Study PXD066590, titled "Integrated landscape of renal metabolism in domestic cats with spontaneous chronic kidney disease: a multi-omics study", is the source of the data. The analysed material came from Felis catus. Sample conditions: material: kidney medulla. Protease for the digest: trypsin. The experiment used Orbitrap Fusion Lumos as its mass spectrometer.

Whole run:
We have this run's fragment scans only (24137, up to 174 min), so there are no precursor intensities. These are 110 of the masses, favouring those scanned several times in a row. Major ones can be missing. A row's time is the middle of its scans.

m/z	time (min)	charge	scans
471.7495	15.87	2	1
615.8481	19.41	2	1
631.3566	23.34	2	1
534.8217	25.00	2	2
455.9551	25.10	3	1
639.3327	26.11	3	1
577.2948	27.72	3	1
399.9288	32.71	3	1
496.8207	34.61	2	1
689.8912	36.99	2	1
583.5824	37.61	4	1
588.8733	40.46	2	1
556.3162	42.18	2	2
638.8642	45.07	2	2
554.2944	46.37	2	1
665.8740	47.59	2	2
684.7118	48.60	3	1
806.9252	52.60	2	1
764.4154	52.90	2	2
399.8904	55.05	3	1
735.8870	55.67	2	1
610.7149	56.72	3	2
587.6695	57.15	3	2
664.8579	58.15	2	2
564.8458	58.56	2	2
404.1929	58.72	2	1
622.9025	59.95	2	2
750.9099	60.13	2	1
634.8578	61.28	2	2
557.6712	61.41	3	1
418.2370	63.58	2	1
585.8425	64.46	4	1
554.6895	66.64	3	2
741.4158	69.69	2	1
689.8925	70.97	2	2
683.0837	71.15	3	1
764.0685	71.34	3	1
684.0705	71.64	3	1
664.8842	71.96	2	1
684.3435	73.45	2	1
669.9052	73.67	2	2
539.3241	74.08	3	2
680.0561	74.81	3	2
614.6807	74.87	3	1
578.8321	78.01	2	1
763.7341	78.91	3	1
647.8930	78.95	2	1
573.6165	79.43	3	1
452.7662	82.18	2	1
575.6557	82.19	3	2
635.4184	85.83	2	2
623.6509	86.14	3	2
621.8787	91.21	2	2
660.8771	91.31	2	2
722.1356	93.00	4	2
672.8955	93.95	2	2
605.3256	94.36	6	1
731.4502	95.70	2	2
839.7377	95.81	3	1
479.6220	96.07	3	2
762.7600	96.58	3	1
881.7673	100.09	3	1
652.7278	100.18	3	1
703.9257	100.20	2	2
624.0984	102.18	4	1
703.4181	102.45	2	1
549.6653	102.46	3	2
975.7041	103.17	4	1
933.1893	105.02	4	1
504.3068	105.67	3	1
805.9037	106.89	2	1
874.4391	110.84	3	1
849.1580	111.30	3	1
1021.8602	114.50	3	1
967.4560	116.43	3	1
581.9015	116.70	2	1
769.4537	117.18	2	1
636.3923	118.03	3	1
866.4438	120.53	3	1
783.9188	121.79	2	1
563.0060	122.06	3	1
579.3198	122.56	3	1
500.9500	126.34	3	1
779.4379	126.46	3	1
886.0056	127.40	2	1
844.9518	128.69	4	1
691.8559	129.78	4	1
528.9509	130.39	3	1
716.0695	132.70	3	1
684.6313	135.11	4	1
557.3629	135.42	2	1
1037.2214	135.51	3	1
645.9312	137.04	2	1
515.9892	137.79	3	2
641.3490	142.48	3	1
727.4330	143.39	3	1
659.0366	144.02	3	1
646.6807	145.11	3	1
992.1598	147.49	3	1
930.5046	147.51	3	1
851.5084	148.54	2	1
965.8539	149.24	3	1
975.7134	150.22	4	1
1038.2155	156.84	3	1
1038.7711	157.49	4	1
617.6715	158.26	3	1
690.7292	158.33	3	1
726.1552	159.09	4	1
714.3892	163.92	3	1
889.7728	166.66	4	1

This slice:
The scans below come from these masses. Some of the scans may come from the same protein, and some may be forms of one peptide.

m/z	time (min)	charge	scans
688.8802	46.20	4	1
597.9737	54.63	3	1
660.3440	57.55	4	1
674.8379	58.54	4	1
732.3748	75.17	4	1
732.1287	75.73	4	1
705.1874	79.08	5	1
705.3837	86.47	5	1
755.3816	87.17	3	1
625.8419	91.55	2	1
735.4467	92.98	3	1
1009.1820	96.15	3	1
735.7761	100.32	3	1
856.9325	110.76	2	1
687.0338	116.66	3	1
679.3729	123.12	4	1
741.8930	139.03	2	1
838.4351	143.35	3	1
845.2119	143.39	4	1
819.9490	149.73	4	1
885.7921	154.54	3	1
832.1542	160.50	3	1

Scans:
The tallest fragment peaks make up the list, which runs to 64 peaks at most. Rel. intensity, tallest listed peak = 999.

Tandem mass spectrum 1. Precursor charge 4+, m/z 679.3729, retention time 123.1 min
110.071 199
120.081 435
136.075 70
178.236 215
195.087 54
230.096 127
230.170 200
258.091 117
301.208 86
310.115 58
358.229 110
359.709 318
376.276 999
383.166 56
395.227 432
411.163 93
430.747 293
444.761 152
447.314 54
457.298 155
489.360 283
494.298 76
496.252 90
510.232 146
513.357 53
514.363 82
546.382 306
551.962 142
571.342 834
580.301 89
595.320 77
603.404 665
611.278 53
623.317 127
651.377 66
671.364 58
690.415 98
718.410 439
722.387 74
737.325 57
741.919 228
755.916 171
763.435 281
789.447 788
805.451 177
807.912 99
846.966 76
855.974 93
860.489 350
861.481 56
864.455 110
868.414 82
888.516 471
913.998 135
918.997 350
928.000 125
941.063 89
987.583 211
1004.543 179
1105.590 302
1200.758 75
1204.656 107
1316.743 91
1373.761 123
Ion assignments: 110.07 -> imm H, 120.08 -> imm F, 195.09 -> GH internal, 230.10 -> PC[Carbamidomethyl]-28 internal, 230.17 -> whole tag, 258.09 -> PC[Carbamidomethyl] internal, 310.12 -> DGH internal, 358.23 -> b2, 376.28 -> y1, 411.16 -> TDGH internal, 430.75 -> y6^2, 457.30 -> b3, 489.36 -> y2, 546.38 -> y3, 571.34 -> b4, 603.40 -> y4, 671.36 -> y11^2, 690.42 -> a5, 718.41 -> b5, 755.92 -> b13^2, 763.44 -> y5, 789.45 -> b6, 805.45 -> b14^2, 807.91 -> y14^2, 846.97 -> b15-18^2, 855.97 -> b15^2, 860.49 -> y6, 864.46 -> y15^2, 888.52 -> b7, 919.00 -> b17-18^2, 928.00 -> b17^2, 987.58 -> b8, 1004.54 -> y8, 1105.59 -> y9, 1204.66 -> y10, 1316.74 -> b11, 1373.76 -> b12
ID: [TMT6plex]-GAVNFAVVITDGHVTGSPC[Carbamidomethyl]GGIK[TMT6plex]
Certainty: 0.99

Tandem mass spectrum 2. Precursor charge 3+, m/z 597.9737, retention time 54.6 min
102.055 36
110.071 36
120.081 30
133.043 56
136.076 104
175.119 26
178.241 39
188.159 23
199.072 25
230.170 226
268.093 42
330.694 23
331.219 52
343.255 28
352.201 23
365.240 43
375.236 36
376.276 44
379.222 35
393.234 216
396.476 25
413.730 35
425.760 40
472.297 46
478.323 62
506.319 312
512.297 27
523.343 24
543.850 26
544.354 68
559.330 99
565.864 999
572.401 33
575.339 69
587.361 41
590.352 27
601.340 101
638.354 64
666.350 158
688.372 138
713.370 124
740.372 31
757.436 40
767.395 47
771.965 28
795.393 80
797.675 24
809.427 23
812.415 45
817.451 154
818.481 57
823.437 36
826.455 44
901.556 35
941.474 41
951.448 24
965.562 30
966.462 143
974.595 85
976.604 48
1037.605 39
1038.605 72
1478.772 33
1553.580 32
Ion assignments: 102.06 -> imm E, 110.07 -> imm H, 136.08 -> imm Y, 175.12 -> y1, 230.17 -> whole tag, 343.26 -> b1, 375.24 -> y3, 413.73 -> y7^2, 472.30 -> b2, 512.30 -> y4, 601.34 -> b3, 688.37 -> b4, 713.37 -> y6, 809.43 -> y7-17, 826.46 -> y7, 941.47 -> y8, 966.46 -> b6
ID: [TMT6plex]-LEESYDLNSHLSR
Certainty: 0.99

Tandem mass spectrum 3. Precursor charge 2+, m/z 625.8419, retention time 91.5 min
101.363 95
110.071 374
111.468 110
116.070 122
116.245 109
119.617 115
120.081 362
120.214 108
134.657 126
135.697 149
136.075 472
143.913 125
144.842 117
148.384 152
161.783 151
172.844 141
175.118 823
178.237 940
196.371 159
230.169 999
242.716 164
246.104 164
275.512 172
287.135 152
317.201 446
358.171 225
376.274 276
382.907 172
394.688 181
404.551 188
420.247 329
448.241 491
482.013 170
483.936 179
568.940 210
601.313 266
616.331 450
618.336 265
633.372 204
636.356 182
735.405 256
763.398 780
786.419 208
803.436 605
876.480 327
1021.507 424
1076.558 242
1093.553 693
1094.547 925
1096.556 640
Ion assignments: 120.08 -> imm F, 175.12 -> y1, 230.17 -> whole tag, 287.14 -> y2-17, 317.20 -> b1, 358.17 -> y3-17, 420.25 -> a2, 448.24 -> b2, 616.33 -> b4, 735.41 -> a5, 763.40 -> b5, 803.44 -> y7, 876.48 -> b6, 1076.56 -> b8
ID: [TMT6plex]-SMPAFLAER
Certainty: 0.99

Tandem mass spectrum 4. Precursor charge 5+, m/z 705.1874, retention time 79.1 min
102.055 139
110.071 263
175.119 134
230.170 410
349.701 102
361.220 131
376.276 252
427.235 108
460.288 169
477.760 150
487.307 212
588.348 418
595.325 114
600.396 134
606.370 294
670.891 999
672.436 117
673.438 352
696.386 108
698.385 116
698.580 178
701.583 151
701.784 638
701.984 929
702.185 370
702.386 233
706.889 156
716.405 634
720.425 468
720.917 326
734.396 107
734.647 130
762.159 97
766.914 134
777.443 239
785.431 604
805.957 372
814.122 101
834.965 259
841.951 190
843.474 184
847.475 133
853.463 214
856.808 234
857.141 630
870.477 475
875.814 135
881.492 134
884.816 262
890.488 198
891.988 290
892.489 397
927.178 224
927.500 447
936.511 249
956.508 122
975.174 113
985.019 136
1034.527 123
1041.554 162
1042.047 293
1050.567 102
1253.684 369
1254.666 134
Ion assignments: 102.06 -> imm E, 110.07 -> imm H, 175.12 -> y1, 230.17 -> whole tag, 349.70 -> y6-18^2, 361.22 -> y3, 427.24 -> y7^2, 460.29 -> y4, 477.76 -> y8^2, 487.31 -> b3, 588.35 -> y5, 600.40 -> b4, 606.37 -> b10^2, 670.89 -> b11^2, 701.58 -> precursor-18^5, 701.78 -> precursor-17^5, 701.98 -> precursor-17^5+i, 702.19 -> precursor-17^5+2i, 702.39 -> precursor-17^5+3i, 716.41 -> y6, 720.43 -> b12^2, 777.44 -> b13^2, 785.43 -> y11^2, 805.96 -> b14^2, 834.97 -> y12^2, 843.47 -> b7, 853.46 -> y7, 856.81 -> b20^3, 857.14 -> b20^3+i, 870.48 -> b15^2, 890.49 -> b21^3, 891.99 -> y13^2, 892.49 -> y13^2+i, 927.50 -> b16^2, 956.51 -> y14^2, 985.02 -> y15^2, 1041.55 -> b18^2, 1042.05 -> y16^2
ID: [TMT6plex]-SGLLAGDRLVEVNGENVEK[TMT6plex]ETHQQVVSR
Certainty: 0.99

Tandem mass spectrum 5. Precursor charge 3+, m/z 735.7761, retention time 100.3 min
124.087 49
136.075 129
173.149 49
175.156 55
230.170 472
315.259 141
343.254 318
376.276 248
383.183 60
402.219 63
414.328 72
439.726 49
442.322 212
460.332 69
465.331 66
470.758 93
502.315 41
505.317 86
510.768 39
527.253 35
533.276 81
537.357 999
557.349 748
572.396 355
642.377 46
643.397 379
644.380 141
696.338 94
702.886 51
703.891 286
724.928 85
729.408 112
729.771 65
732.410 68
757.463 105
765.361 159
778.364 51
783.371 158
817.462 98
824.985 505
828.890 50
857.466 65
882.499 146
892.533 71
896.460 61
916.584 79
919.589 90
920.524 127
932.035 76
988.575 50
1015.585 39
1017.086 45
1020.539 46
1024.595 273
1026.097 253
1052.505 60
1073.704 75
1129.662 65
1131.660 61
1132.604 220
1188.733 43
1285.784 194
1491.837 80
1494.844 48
Ion assignments: 136.08 -> imm Y, 230.17 -> whole tag, 315.26 -> a1, 343.25 -> b1, 376.28 -> y1, 414.33 -> a2, 442.32 -> b2, 465.33 -> y4^2, 502.32 -> GSK[TMT6plex] internal, 537.36 -> y6^2, 557.35 -> b3, 572.40 -> y3, 643.40 -> y8^2, 644.38 -> b4, 724.93 -> y9^2, 729.77 -> precursor-18^3, 757.46 -> b5, 817.46 -> b11^2, 824.99 -> y11^2, 882.50 -> y12^2, 892.53 -> a6, 920.52 -> b6, 932.04 -> y13^2, 1073.70 -> y6, 1132.60 -> b8, 1188.73 -> y7, 1285.78 -> y8
ID: [TMT6plex]-LVN[Deamidated]SLYPDGSK[TMT6plex]PVK[TMT6plex]
Certainty: 0.99

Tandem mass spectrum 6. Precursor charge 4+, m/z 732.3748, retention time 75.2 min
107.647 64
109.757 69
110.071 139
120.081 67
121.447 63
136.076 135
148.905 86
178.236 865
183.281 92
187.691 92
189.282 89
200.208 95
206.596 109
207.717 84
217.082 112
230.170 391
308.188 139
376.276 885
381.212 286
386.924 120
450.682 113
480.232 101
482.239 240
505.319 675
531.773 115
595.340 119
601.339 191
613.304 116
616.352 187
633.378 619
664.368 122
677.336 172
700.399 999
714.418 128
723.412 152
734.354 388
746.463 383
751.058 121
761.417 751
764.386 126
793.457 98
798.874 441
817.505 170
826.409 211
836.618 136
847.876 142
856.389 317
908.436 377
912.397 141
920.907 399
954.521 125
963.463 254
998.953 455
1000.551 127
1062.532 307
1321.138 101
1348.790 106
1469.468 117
Ion assignments: 110.07 -> imm H, 136.08 -> imm Y, 230.17 -> whole tag, 308.19 -> y3-18^2, 376.28 -> y1, 482.24 -> b6^2, 505.32 -> y2, 531.77 -> b7^2, 595.34 -> b3, 613.30 -> b8^2, 616.35 -> y3-17, 633.38 -> y3, 677.34 -> b9^2, 734.35 -> b10^2, 746.46 -> y4, 798.87 -> b11^2, 817.51 -> y5, 826.41 -> b5, 847.88 -> b12-17^2, 856.39 -> b12^2, 912.40 -> b13-17^2, 920.91 -> b13^2, 963.46 -> b6, 998.95 -> b15^2, 1062.53 -> b7
ID: [TMT6plex]-HIDC[Carbamidomethyl]AHVYQNEN[Deamidated]EVGLAIQEK[TMT6plex]
Certainty: 0.98

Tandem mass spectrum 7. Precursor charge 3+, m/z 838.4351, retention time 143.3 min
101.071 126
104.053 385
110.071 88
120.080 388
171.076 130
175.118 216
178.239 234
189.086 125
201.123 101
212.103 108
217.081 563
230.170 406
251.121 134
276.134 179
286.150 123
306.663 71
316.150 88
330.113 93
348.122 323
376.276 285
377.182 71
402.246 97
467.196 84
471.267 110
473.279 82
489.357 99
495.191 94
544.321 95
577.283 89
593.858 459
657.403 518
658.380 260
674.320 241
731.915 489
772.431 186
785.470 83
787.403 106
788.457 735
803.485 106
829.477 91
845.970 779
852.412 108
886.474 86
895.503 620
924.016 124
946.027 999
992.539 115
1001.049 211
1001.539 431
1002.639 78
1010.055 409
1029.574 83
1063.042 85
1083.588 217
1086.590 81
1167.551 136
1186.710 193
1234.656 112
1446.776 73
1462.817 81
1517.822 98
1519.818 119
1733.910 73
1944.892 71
Ion assignments: 101.07 -> imm Q, 104.05 -> imm M, 120.08 -> imm F, 175.12 -> y1, 189.09 -> a2, 201.12 -> TV internal, 217.08 -> b2, 230.17 -> whole tag, 276.13 -> FQ internal, 286.15 -> y2-17, 316.15 -> TVD internal, 330.11 -> b3-18, 348.12 -> b3, 377.18 -> FQT internal, 402.25 -> y3, 467.20 -> a4, 473.28 -> y4, 495.19 -> b4, 544.32 -> y5, 593.86 -> y9^2, 657.40 -> y6, 658.38 -> y10^2, 731.92 -> y11^2, 772.43 -> y7, 788.46 -> y12^2, 845.97 -> y13^2, 895.50 -> y14^2, 946.03 -> y15^2, 1001.05 -> y16-18^2, 1001.54 -> y16-17^2, 1010.06 -> y16^2, 1083.59 -> y17^2, 1186.71 -> y9, 1462.82 -> y11
ID: TDMFQTVDLFEGK[TMT6plex]DLAAVQR
Certainty: 0.99

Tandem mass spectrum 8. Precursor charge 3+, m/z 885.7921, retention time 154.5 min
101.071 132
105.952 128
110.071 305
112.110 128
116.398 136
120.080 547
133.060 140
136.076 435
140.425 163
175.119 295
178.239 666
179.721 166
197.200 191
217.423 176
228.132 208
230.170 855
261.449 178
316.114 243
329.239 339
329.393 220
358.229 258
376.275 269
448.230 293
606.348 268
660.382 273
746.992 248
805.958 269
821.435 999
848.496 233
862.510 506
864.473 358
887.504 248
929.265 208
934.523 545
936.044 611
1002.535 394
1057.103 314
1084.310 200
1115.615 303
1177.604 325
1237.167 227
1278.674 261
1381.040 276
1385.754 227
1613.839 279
Ion assignments: 101.07 -> imm Q, 120.08 -> imm F, 136.08 -> imm Y, 175.12 -> y1, 230.17 -> whole tag, 316.11 -> DEA internal, 358.23 -> b1, 448.23 -> y3, 606.35 -> b3, 660.38 -> y5, 821.44 -> b5, 887.50 -> y7, 934.52 -> b6, 1002.54 -> y8, 1115.62 -> y9, 1177.60 -> b8, 1278.67 -> y10
ID: [TMT6plex]-QFTSQLQDEAYLDQVVLSWR
Certainty: 0.99

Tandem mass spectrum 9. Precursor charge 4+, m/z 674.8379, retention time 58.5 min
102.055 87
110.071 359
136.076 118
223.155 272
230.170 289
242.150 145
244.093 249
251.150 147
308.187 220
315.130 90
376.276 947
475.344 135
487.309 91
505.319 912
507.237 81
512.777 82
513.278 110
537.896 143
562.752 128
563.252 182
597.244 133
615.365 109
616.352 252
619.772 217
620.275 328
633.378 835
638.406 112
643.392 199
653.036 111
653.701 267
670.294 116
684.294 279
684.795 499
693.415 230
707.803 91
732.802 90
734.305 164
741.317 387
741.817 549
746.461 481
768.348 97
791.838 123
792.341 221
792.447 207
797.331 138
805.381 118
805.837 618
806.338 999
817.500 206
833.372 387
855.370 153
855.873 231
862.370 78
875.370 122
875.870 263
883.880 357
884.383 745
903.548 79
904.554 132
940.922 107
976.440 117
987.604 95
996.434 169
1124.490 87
Compared with scan 6, the neutral mass is about 230.15 Da lighter. Shared peaks include that scan's y1, y2, y3, y4 and y5. Moved by the same mass, divided by the ion's charge: scan 6's b12^2 to 741.32, b13^2 to 805.84, b15^2 to 883.88.
Ion assignments: 102.06 -> imm E, 110.07 -> imm H, 136.08 -> imm Y, 223.16 -> a2, 230.17 -> whole tag, 242.15 -> IQ internal, 244.09 -> NE internal, 251.15 -> b2, 308.19 -> y3-18^2, 376.28 -> y1, 487.31 -> y2-18, 505.32 -> y2, 562.75 -> b9^2, 597.24 -> b5, 615.37 -> y3-18, 616.35 -> y3-17, 619.77 -> b10^2, 620.28 -> b10^2+i, 633.38 -> y3, 684.29 -> b11^2, 732.80 -> b12-17^2, 734.31 -> b6, 741.32 -> b12^2, 741.82 -> b12^2+i, 746.46 -> y4, 797.33 -> b13-17^2, 805.38 -> a7, 805.84 -> b13^2, 806.34 -> b13^2+i, 817.50 -> y5, 833.37 -> b7, 855.37 -> b14^2, 855.87 -> b14^2+i, 875.37 -> b15-17^2, 883.88 -> b15^2, 884.38 -> b15^2+i, 987.60 -> y7, 996.43 -> b8, 1124.49 -> b9
ID: HIDC[Carbamidomethyl]AHVYQNENEVGLAIQEK[TMT6plex]
Certainty: 0.99

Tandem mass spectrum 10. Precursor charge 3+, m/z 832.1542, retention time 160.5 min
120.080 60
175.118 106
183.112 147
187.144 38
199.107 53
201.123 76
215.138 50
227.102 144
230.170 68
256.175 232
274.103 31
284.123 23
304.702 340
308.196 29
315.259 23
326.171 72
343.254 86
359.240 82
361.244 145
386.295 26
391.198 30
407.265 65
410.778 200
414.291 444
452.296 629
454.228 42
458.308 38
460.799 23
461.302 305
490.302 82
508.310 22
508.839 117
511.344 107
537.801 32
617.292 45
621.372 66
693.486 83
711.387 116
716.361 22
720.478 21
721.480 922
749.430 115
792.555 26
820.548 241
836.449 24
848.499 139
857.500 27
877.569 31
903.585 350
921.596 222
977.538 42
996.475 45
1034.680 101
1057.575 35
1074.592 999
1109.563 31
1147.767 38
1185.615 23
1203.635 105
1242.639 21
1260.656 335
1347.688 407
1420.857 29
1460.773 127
Ion assignments: 175.12 -> y1, 183.11 -> VT-18 internal, 187.14 -> TL-28 internal, 199.11 -> EP-28 internal, 201.12 -> VT internal, 215.14 -> TL internal, 227.10 -> EP internal, 230.17 -> whole tag, 274.10 -> SGE internal, 284.12 -> GEP internal, 308.20 -> PPL internal, 315.26 -> a1, 326.17 -> PEV internal, 343.25 -> b1, 359.24 -> y3, 386.30 -> a2, 391.20 -> VQY internal, 407.27 -> PPLV internal, 414.29 -> b2, 454.23 -> PEVQ internal, 458.31 -> y4, 508.31 -> PPLVT internal, 511.34 -> b3, 537.80 -> y9^2, 617.29 -> PEVQY internal, 621.37 -> y5, 693.49 -> a5, 716.36 -> PEVQYV internal, 721.48 -> b5, 749.43 -> y6, 792.56 -> a6, 820.55 -> b6, 848.50 -> y7, 903.59 -> b7-18, 921.60 -> b7, 977.54 -> y8, 1034.68 -> b8, 1057.58 -> y9-17, 1074.59 -> y9, 1147.77 -> b9, 1185.62 -> y10-18, 1203.64 -> y10, 1242.64 -> y11-18, 1260.66 -> y11, 1347.69 -> y12, 1420.86 -> b12, 1460.77 -> y13
ID: [TMT6plex]-LAPPLVTLLSGEPEVQYVALR
Certainty: 0.99

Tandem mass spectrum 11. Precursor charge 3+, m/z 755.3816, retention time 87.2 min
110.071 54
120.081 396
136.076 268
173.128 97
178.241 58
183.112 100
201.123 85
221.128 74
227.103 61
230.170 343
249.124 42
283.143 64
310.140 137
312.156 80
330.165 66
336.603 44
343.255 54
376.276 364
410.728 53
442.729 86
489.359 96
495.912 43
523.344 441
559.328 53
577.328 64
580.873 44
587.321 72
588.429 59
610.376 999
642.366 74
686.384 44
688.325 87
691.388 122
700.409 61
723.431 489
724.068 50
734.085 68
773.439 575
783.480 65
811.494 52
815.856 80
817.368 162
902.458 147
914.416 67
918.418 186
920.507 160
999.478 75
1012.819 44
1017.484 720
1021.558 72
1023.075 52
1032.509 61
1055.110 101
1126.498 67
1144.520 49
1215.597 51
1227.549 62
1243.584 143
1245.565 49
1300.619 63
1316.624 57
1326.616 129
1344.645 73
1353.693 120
Ion assignments: 120.08 -> imm F, 136.08 -> imm Y, 173.13 -> a2, 183.11 -> b2-18, 201.12 -> b2, 221.13 -> TF-28 internal, 227.10 -> PE internal, 230.17 -> whole tag, 249.12 -> TF internal, 312.16 -> b3-18, 330.17 -> b3, 376.28 -> y1, 442.73 -> b8-18^2, 523.34 -> y2, 610.38 -> y3, 686.38 -> b6, 773.44 -> y4, 902.46 -> b8, 920.51 -> y5, 999.48 -> b9-18, 1017.48 -> b9, 1021.56 -> y6, 1032.51 -> y15^2, 1243.58 -> b11, 1326.62 -> b12-18
ID: VTEVTRTDDPETFYSFK[TMT6plex]
Certainty: 0.99

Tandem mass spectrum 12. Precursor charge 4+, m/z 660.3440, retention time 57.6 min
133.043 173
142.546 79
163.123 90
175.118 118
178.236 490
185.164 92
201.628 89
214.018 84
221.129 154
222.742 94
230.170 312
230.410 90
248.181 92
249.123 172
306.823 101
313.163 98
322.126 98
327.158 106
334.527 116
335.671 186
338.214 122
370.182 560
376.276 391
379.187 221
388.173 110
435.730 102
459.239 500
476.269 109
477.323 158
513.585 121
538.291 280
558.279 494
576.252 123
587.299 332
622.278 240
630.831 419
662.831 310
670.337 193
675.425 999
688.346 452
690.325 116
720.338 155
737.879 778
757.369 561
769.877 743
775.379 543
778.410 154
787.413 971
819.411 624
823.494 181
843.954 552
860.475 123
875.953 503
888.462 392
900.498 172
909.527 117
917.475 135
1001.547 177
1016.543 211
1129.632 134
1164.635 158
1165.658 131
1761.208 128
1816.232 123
Ion assignments: 175.12 -> y1, 230.17 -> whole tag, 459.24 -> b3, 513.59 -> y10^3, 558.28 -> y4-64, 587.30 -> b4, 622.28 -> y4, 630.83 -> y8-64^2, 662.83 -> y8^2, 670.34 -> b5-18, 688.35 -> b5, 720.34 -> y9^2, 737.88 -> y10-64^2, 757.37 -> b6-18, 769.88 -> y10^2, 775.38 -> b6, 787.41 -> y11-64^2, 819.41 -> y11^2, 843.95 -> y12-64^2, 875.95 -> y12^2, 888.46 -> b7, 1001.55 -> b8
ID: [TMT6plex]-GGDQTSLLVVDK[TMT6plex]ETDHM[Oxidation]YR
Certainty: 0.99

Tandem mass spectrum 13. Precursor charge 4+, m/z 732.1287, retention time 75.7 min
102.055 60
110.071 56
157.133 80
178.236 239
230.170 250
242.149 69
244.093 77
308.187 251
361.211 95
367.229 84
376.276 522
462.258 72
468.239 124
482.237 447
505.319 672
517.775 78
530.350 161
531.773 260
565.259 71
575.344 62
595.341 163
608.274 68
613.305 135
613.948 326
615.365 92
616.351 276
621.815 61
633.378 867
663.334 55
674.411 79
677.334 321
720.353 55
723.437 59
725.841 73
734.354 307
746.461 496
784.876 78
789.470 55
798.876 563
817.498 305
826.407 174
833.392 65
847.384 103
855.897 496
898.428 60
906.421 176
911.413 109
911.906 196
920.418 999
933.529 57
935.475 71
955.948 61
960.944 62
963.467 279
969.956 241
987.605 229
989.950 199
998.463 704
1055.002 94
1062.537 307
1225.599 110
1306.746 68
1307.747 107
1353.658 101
Relative to scan 9, the neutral mass is about 229.16 Da heavier. The peaks in common include that scan's y1, y2, y3, y4, y5 and y7. Moved by the same mass: scan 9's b5 to 826.41, b6 to 963.47, b7 to 1062.54, b8 to 1225.60, b9 to 1353.66.
Ion assignments: 102.06 -> imm E, 110.07 -> imm H, 230.17 -> whole tag, 242.15 -> IQ internal, 244.09 -> NE internal, 308.19 -> y3-18^2, 367.23 -> b1, 376.28 -> y1, 482.24 -> b6^2, 505.32 -> y2, 531.77 -> b7^2, 595.34 -> b3, 613.31 -> b8^2, 613.95 -> b13^3, 615.37 -> y3-18, 616.35 -> y3-17, 633.38 -> y3, 677.33 -> b9^2, 725.84 -> b10-17^2, 734.35 -> b10^2, 746.46 -> y4, 798.88 -> b11^2, 817.50 -> y5, 826.41 -> b5, 847.38 -> b12-17^2, 855.90 -> b12^2, 911.41 -> b13-18^2, 911.91 -> b13-17^2, 920.42 -> b13^2, 935.48 -> a6, 960.94 -> b14-18^2, 963.47 -> b6, 969.96 -> b14^2, 987.61 -> y7, 989.95 -> b15-17^2, 998.46 -> b15^2, 1055.00 -> b16^2, 1062.54 -> b7, 1225.60 -> b8, 1353.66 -> b9
ID: [TMT6plex]-HIDC[Carbamidomethyl]AHVYQNENEVGLAIQEK[TMT6plex]
Certainty: 0.99

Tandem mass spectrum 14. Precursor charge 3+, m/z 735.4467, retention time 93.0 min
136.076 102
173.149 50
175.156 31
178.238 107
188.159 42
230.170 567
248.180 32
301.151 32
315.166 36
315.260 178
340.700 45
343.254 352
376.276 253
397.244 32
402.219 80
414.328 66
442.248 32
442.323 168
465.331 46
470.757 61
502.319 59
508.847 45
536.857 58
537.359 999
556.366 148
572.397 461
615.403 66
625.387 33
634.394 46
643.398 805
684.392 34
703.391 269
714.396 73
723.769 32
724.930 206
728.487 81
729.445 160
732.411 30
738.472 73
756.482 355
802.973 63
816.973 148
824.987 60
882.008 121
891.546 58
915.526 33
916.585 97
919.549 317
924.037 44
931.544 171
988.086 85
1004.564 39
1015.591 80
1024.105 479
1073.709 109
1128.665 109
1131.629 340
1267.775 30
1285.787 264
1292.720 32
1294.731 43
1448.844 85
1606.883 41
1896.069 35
Against scan 5, this peptide measures about 0.99 Da lighter. The peaks in common include scan 5's y1, y3, y4^2, y6, y6^2, y8, y9^2 and y11^2. Shifted by that mass: scan 5's b3 to 556.37, b4 to 643.40, b5 to 756.48, b6 to 919.55, b8 to 1131.63.
Ion assignments: 136.08 -> imm Y, 230.17 -> whole tag, 301.15 -> VNS internal, 315.17 -> NSL internal, 315.26 -> a1, 343.25 -> b1, 376.28 -> y1, 414.33 -> a2, 442.32 -> b2, 465.33 -> y4^2, 502.32 -> GSK[TMT6plex] internal, 508.85 -> y5^2, 537.36 -> y6^2, 556.37 -> b3, 572.40 -> y3, 615.40 -> a4, 625.39 -> b4-18, 634.39 -> y8-18^2, 643.40 -> b4, 714.40 -> PDGSK[TMT6plex] internal, 724.93 -> y9^2, 728.49 -> a5, 729.45 -> precursor-18^3, 738.47 -> b5-18, 756.48 -> b5, 816.97 -> b11^2, 824.99 -> y11^2, 882.01 -> y12^2, 891.55 -> a6, 919.55 -> b6, 931.54 -> y13^2, 1073.71 -> y6, 1131.63 -> b8, 1267.78 -> y8-18, 1285.79 -> y8, 1448.84 -> y9
ID: [TMT6plex]-LVNSLYPDGSK[TMT6plex]PVK[TMT6plex]
Certainty: 0.99

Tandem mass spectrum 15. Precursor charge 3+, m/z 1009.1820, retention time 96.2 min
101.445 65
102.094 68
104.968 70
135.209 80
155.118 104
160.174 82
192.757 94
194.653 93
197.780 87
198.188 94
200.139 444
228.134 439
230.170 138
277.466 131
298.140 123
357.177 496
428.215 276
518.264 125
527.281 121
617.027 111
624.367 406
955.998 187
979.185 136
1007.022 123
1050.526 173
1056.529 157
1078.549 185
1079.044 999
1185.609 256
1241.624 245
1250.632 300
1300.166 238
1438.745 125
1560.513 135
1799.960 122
Ion assignments: 200.14 -> a2, 228.13 -> b2, 230.17 -> whole tag, 357.18 -> b3, 428.22 -> b4, 518.26 -> y4, 527.28 -> b5, 624.37 -> y9^2, 956.00 -> y15^2, 1078.55 -> y18^2, 1185.61 -> y20^2, 1241.62 -> y21-17^2
ID: NLEAVETLGSTSTIC[Carbamidomethyl]SDK[TMT6plex]TGTLTQNR
Certainty: 0.90

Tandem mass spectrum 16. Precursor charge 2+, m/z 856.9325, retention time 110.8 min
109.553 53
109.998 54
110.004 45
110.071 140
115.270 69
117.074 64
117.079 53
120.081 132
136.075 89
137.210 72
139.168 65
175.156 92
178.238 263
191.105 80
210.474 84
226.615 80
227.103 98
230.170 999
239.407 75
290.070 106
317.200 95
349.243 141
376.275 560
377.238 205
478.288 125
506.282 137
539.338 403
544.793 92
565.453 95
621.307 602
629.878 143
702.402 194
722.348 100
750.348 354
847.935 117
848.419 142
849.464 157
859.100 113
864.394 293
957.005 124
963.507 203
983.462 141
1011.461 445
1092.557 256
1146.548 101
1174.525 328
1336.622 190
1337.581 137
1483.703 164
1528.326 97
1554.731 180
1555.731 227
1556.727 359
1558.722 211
Ion assignments: 120.08 -> imm F, 136.08 -> imm Y, 230.17 -> whole tag, 349.24 -> a1, 376.28 -> y1, 377.24 -> b1, 478.29 -> a2, 506.28 -> b2, 539.34 -> y2, 621.31 -> b3, 702.40 -> y3, 750.35 -> b4, 847.94 -> precursor-18^2, 848.42 -> precursor-17^2, 849.46 -> y4, 864.39 -> b5, 963.51 -> y5, 983.46 -> a6, 1011.46 -> b6, 1092.56 -> y6, 1174.53 -> b7, 1336.62 -> y8, 1337.58 -> b8
ID: [TMT6plex]-FEDENFYYK[TMT6plex]
Certainty: 0.99

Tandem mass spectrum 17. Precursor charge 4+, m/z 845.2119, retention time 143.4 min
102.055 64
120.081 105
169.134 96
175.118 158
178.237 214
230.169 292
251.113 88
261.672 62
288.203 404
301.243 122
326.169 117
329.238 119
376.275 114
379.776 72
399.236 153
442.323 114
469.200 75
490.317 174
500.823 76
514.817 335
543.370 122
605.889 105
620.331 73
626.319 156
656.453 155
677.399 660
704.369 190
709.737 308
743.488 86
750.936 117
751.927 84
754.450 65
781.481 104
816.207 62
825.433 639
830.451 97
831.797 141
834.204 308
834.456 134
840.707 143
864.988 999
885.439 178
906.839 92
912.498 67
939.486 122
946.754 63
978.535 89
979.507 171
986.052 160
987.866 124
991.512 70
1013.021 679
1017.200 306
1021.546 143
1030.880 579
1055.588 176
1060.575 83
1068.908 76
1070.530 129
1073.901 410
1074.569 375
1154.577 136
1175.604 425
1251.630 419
Ion assignments: 102.06 -> imm E, 120.08 -> imm F, 175.12 -> y1, 230.17 -> whole tag, 288.20 -> y2, 301.24 -> a1, 326.17 -> PLD internal, 329.24 -> b1, 399.24 -> y3-18, 442.32 -> b2, 469.20 -> PQNE internal, 514.82 -> b7^2, 543.37 -> b3, 626.32 -> y11^2, 656.45 -> b4, 677.40 -> b10^2, 704.37 -> y12^2, 709.74 -> b16^3, 743.49 -> b5, 750.94 -> b11^2, 825.43 -> y14^2, 831.80 -> b20^3, 840.71 -> precursor-18^4, 864.99 -> b13^2, 885.44 -> y7, 906.84 -> b22^3, 939.49 -> y16^2, 979.51 -> y25^3, 986.05 -> b15^2, 987.87 -> b24^3, 1013.02 -> y17^2, 1017.20 -> y26^3, 1030.88 -> b25^3, 1055.59 -> b16-17^2, 1070.53 -> y18^2, 1154.58 -> y10, 1175.60 -> y20^2, 1251.63 -> y11
ID: [TMT6plex]-VLTLSERPLDFLDLERPPATPQNEEIR
Certainty: 0.99

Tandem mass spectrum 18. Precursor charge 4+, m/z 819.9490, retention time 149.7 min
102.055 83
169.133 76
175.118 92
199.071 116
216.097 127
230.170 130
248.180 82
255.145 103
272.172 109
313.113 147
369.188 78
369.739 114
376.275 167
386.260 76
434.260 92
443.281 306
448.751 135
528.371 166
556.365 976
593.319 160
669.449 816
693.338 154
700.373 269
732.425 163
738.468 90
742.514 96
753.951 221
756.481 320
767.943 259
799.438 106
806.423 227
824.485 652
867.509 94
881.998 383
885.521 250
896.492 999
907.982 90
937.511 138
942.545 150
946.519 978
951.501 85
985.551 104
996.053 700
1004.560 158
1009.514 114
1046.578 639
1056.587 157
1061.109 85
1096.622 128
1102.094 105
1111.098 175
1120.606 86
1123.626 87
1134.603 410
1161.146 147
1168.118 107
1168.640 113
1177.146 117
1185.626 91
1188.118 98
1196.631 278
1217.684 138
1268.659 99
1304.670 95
Ion assignments: 102.06 -> imm E, 175.12 -> y1, 216.10 -> SQ internal, 230.17 -> whole tag, 255.15 -> y2-17, 272.17 -> y2, 369.19 -> y3-17, 386.26 -> b2, 443.28 -> b3, 448.75 -> y8^2, 528.37 -> a4, 556.37 -> b4, 669.45 -> b5, 700.37 -> y6, 732.43 -> y13^2, 738.47 -> b6-18, 756.48 -> b6, 767.94 -> y14^2, 799.44 -> y7, 824.49 -> y15^2, 867.51 -> b7-18, 882.00 -> y16^2, 885.52 -> b7, 896.49 -> y8, 937.51 -> y17-18^2, 942.55 -> b8, 946.52 -> y17^2, 996.05 -> y18^2, 1046.58 -> y19^2, 1056.59 -> b9, 1102.09 -> y20-18^2, 1111.10 -> y20^2, 1123.63 -> y10, 1134.60 -> b20^2, 1168.12 -> y21^2, 1185.63 -> b10, 1188.12 -> y22-17^2, 1196.63 -> y22^2, 1268.66 -> b11-18, 1304.67 -> y24^2
ID: [TMT6plex]-GVGIISEGNETVEDIAARLNIPVSQVNPR
Certainty: 0.99

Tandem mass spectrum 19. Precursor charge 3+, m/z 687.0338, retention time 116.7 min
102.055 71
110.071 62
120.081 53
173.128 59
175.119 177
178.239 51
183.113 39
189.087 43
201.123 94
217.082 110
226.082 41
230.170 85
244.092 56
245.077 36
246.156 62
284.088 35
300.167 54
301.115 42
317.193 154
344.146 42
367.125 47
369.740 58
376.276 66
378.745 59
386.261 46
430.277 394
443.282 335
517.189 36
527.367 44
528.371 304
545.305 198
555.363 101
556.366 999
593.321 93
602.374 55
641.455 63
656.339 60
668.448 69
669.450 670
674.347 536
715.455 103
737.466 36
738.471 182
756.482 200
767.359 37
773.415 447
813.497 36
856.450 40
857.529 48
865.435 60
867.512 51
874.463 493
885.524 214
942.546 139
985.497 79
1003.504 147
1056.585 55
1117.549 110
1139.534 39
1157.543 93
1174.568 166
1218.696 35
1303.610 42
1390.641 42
Compared with scan 18, this peptide measures about 1217.69 Da lighter. The peaks in common include scan 18's b3, b4, b5, b6, b7, b8, b9 and y1.
Ion assignments: 102.06 -> imm E, 173.13 -> IS-28 internal, 175.12 -> y1, 183.11 -> IS-18 internal, 189.09 -> SE-28 internal, 201.12 -> IS internal, 217.08 -> SE internal, 226.08 -> NE-18 internal, 230.17 -> whole tag, 244.09 -> NE internal, 245.08 -> ED internal, 246.16 -> y2, 300.17 -> y3-17, 301.12 -> EGN internal, 317.19 -> y3, 344.15 -> VED internal, 386.26 -> b2, 430.28 -> y4, 443.28 -> b3, 528.37 -> a4, 545.31 -> y5, 556.37 -> b4, 641.46 -> a5, 656.34 -> y6-18, 669.45 -> b5, 674.35 -> y6, 738.47 -> b6-18, 756.48 -> b6, 773.42 -> y7, 856.45 -> y8-18, 857.53 -> a7, 867.51 -> b7-18, 874.46 -> y8, 885.52 -> b7, 942.55 -> b8, 985.50 -> y9-18, 1003.50 -> y9, 1056.59 -> b9, 1117.55 -> y10, 1157.54 -> y11-17, 1174.57 -> y11, 1303.61 -> y12, 1390.64 -> y13
ID: [TMT6plex]-GVGIISEGNETVEDIAAR
Certainty: 0.99

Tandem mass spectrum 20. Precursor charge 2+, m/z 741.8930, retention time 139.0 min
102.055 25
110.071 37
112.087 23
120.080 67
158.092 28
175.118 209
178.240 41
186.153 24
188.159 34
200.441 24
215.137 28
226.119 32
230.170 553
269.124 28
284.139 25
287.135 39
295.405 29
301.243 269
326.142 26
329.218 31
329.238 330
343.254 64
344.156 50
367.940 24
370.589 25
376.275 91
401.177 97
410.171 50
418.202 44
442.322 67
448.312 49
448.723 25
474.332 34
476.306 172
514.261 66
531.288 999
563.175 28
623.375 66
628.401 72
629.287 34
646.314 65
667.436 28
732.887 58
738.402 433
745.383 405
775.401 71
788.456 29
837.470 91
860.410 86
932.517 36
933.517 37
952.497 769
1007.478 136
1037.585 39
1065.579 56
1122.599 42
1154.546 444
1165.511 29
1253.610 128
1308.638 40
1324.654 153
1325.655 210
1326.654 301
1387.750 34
Ion assignments: 102.06 -> imm E, 112.09 -> imm R-17, 120.08 -> imm F, 158.09 -> y1-17, 175.12 -> y1, 230.17 -> whole tag, 287.14 -> y2-17, 301.24 -> a1, 329.24 -> b1, 344.16 -> y3-17, 401.18 -> y4-17, 410.17 -> FFD internal, 418.20 -> y4, 448.31 -> a2, 476.31 -> b2, 514.26 -> y5-17, 531.29 -> y5, 623.38 -> b3, 629.29 -> y6-17, 646.31 -> y6, 732.89 -> precursor-18^2, 738.40 -> b4, 745.38 -> y7, 837.47 -> b5, 860.41 -> y8, 952.50 -> b6, 1007.48 -> y9, 1037.59 -> a7, 1065.58 -> b7, 1122.60 -> b8, 1154.55 -> y10
ID: [TMT6plex]-VFFDVDIGGER
Certainty: 0.99

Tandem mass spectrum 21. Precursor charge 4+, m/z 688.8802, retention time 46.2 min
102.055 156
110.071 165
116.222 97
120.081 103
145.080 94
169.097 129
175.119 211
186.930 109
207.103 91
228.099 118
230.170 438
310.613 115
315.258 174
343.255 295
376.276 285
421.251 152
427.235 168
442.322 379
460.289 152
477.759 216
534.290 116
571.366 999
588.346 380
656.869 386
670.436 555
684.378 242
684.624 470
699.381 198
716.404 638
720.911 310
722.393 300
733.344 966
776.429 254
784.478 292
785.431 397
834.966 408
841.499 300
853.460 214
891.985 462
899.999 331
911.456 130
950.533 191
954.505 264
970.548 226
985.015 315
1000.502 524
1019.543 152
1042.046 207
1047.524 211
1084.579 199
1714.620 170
Relative to scan 4, the neutral mass is about 769.41 Da lighter. Recurring here: scan 4's y7, y7^2, y8^2, y11^2, y12^2, y13^2, y15^2 and y16^2.
Ion assignments: 102.06 -> imm E, 110.07 -> imm H, 175.12 -> y1, 230.17 -> whole tag, 315.26 -> a1, 343.26 -> b1, 427.24 -> y7^2, 442.32 -> b2, 460.29 -> y4, 477.76 -> y8^2, 571.37 -> b3, 588.35 -> y5, 670.44 -> b4, 684.38 -> precursor-18^4, 684.62 -> precursor-17^4, 699.38 -> y6-17, 716.40 -> y6, 720.91 -> y10^2, 722.39 -> b15^3, 776.43 -> y11-18^2, 784.48 -> b5, 785.43 -> y11^2, 834.97 -> y12^2, 841.50 -> b6, 853.46 -> y7, 891.99 -> y13^2, 900.00 -> b12^2, 950.53 -> b13^2, 954.51 -> y8, 970.55 -> b7, 985.02 -> y15^2, 1042.05 -> y16^2, 1084.58 -> b8
ID: [TMT6plex]-LVEVNGENVEK[TMT6plex]ETHQQVVSR
Certainty: 0.99

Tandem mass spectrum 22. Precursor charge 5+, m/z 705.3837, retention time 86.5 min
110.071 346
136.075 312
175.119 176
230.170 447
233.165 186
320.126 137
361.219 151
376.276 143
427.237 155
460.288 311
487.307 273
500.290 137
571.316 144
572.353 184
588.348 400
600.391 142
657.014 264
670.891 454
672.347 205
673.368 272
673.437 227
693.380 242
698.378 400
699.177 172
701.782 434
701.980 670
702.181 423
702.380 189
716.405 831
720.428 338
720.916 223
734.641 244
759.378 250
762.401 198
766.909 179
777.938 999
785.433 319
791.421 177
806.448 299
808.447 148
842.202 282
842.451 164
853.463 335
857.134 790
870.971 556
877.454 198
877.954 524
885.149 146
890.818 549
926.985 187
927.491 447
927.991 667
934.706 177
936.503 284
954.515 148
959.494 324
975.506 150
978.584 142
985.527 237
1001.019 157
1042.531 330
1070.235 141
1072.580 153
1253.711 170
Compared with scan 4, this peptide measures about 0.98 Da heavier. Shared peaks include that scan's y1, y3, y4, y5, y6, y7, y7^2 and y11^2. Shifted by that mass, divided by the ion's charge: that scan's b13^2 to 777.94, b14^2 to 806.45, b15^2 to 870.97, b16^2 to 927.99, b20^3 to 857.13.
Ion assignments: 110.07 -> imm H, 175.12 -> y1, 230.17 -> whole tag, 361.22 -> y3, 427.24 -> y7^2, 460.29 -> y4, 487.31 -> b3, 500.29 -> b8^2, 571.32 -> y5-17, 588.35 -> y5, 600.39 -> b4, 657.01 -> y15^3, 670.89 -> b11^2, 701.78 -> precursor-18^5, 701.98 -> precursor-17^5, 702.18 -> precursor-17^5+i, 702.38 -> precursor-17^5+2i, 716.41 -> y6, 720.43 -> b12^2, 720.92 -> y10^2, 777.94 -> b13^2, 785.43 -> y11^2, 806.45 -> b14^2, 853.46 -> y7, 857.13 -> b20^3, 870.97 -> b15^2, 890.82 -> b21^3, 927.99 -> b16^2, 936.50 -> b22^3, 954.52 -> y8, 1042.53 -> y16^2
ID: [TMT6plex]-SGLLAGDRLVEVN[Deamidated]GENVEK[TMT6plex]ETHQQVVSR
Certainty: 0.99

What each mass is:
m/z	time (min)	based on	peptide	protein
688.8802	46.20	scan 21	[TMT6plex]-LVEVNGENVEK[TMT6plex]ETHQQVVSR	SLC9A3R1
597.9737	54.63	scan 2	[TMT6plex]-LEESYDLNSHLSR	SERPINB1
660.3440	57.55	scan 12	[TMT6plex]-GGDQTSLLVVDK[TMT6plex]ETDHM[Oxidation]YR	PDZK1
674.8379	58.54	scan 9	HIDC[Carbamidomethyl]AHVYQNENEVGLAIQEK[TMT6plex]	AKR1B1
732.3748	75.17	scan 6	[TMT6plex]-HIDC[Carbamidomethyl]AHVYQNEN[Deamidated]EVGLAIQEK[TMT6plex]	AKR1B1
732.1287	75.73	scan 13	[TMT6plex]-HIDC[Carbamidomethyl]AHVYQNENEVGLAIQEK[TMT6plex]	AKR1B1
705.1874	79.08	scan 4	[TMT6plex]-SGLLAGDRLVEVNGENVEK[TMT6plex]ETHQQVVSR	SLC9A3R1
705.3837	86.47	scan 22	[TMT6plex]-SGLLAGDRLVEVN[Deamidated]GENVEK[TMT6plex]ETHQQVVSR	SLC9A3R1
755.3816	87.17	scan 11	VTEVTRTDDPETFYSFK[TMT6plex]	KNG1
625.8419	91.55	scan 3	[TMT6plex]-SMPAFLAER	ANXA3
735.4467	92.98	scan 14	[TMT6plex]-LVNSLYPDGSK[TMT6plex]PVK[TMT6plex]	TAGLN
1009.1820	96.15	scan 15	NLEAVETLGSTSTIC[Carbamidomethyl]SDK[TMT6plex]TGTLTQNR	ATP1A1
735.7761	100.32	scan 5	[TMT6plex]-LVN[Deamidated]SLYPDGSK[TMT6plex]PVK[TMT6plex]	TAGLN
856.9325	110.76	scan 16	[TMT6plex]-FEDENFYYK[TMT6plex]	PPID
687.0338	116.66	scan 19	[TMT6plex]-GVGIISEGNETVEDIAAR	ATP1A1
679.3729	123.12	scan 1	[TMT6plex]-GAVNFAVVITDGHVTGSPC[Carbamidomethyl]GGIK[TMT6plex]	COL6A2
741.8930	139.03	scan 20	[TMT6plex]-VFFDVDIGGER	PPID
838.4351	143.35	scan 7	TDMFQTVDLFEGK[TMT6plex]DLAAVQR	TAGLN
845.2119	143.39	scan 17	[TMT6plex]-VLTLSERPLDFLDLERPPATPQNEEIR	MFF
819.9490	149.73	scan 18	[TMT6plex]-GVGIISEGNETVEDIAARLNIPVSQVNPR	ATP1A1
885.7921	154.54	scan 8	[TMT6plex]-QFTSQLQDEAYLDQVVLSWR	COL6A2
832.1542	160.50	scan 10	[TMT6plex]-LAPPLVTLLSGEPEVQYVALR	AP2B1

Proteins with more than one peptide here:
- Scans 1 and 8: 2 peptides of VWFA domain-containing protein (COL6A2, A0ABI8AFK9). These scans cover residues 80-99 and 156-178 of its 1010 residues.
- Scans 4, 21 and 22: 2 peptides of Na(+)/H(+) exchange regulatory cofactor NHE-RF (SLC9A3R1, A0ABI8AF27). These scans cover residues 51-78 of its 366 residues.
- Scans 5, 7 and 14: 2 peptides of Transgelin (TAGLN, A0ABI8ADB1). These scans cover residues 94-107 and 138-157 of its 230 residues.
- Scans 15, 18 and 19: 3 peptides of Sodium/potassium-transporting ATPase subunit alpha (ATP1A1, A0ABI8A2Q4). These scans cover residues 390-415 and 660-688 of its 1075 residues.
- Scans 16 and 20: 2 peptides of Peptidyl-prolyl cis-trans isomerase D (PPID, G3XEW7). These scans cover residues 18-28 and 103-111 of its 370 residues.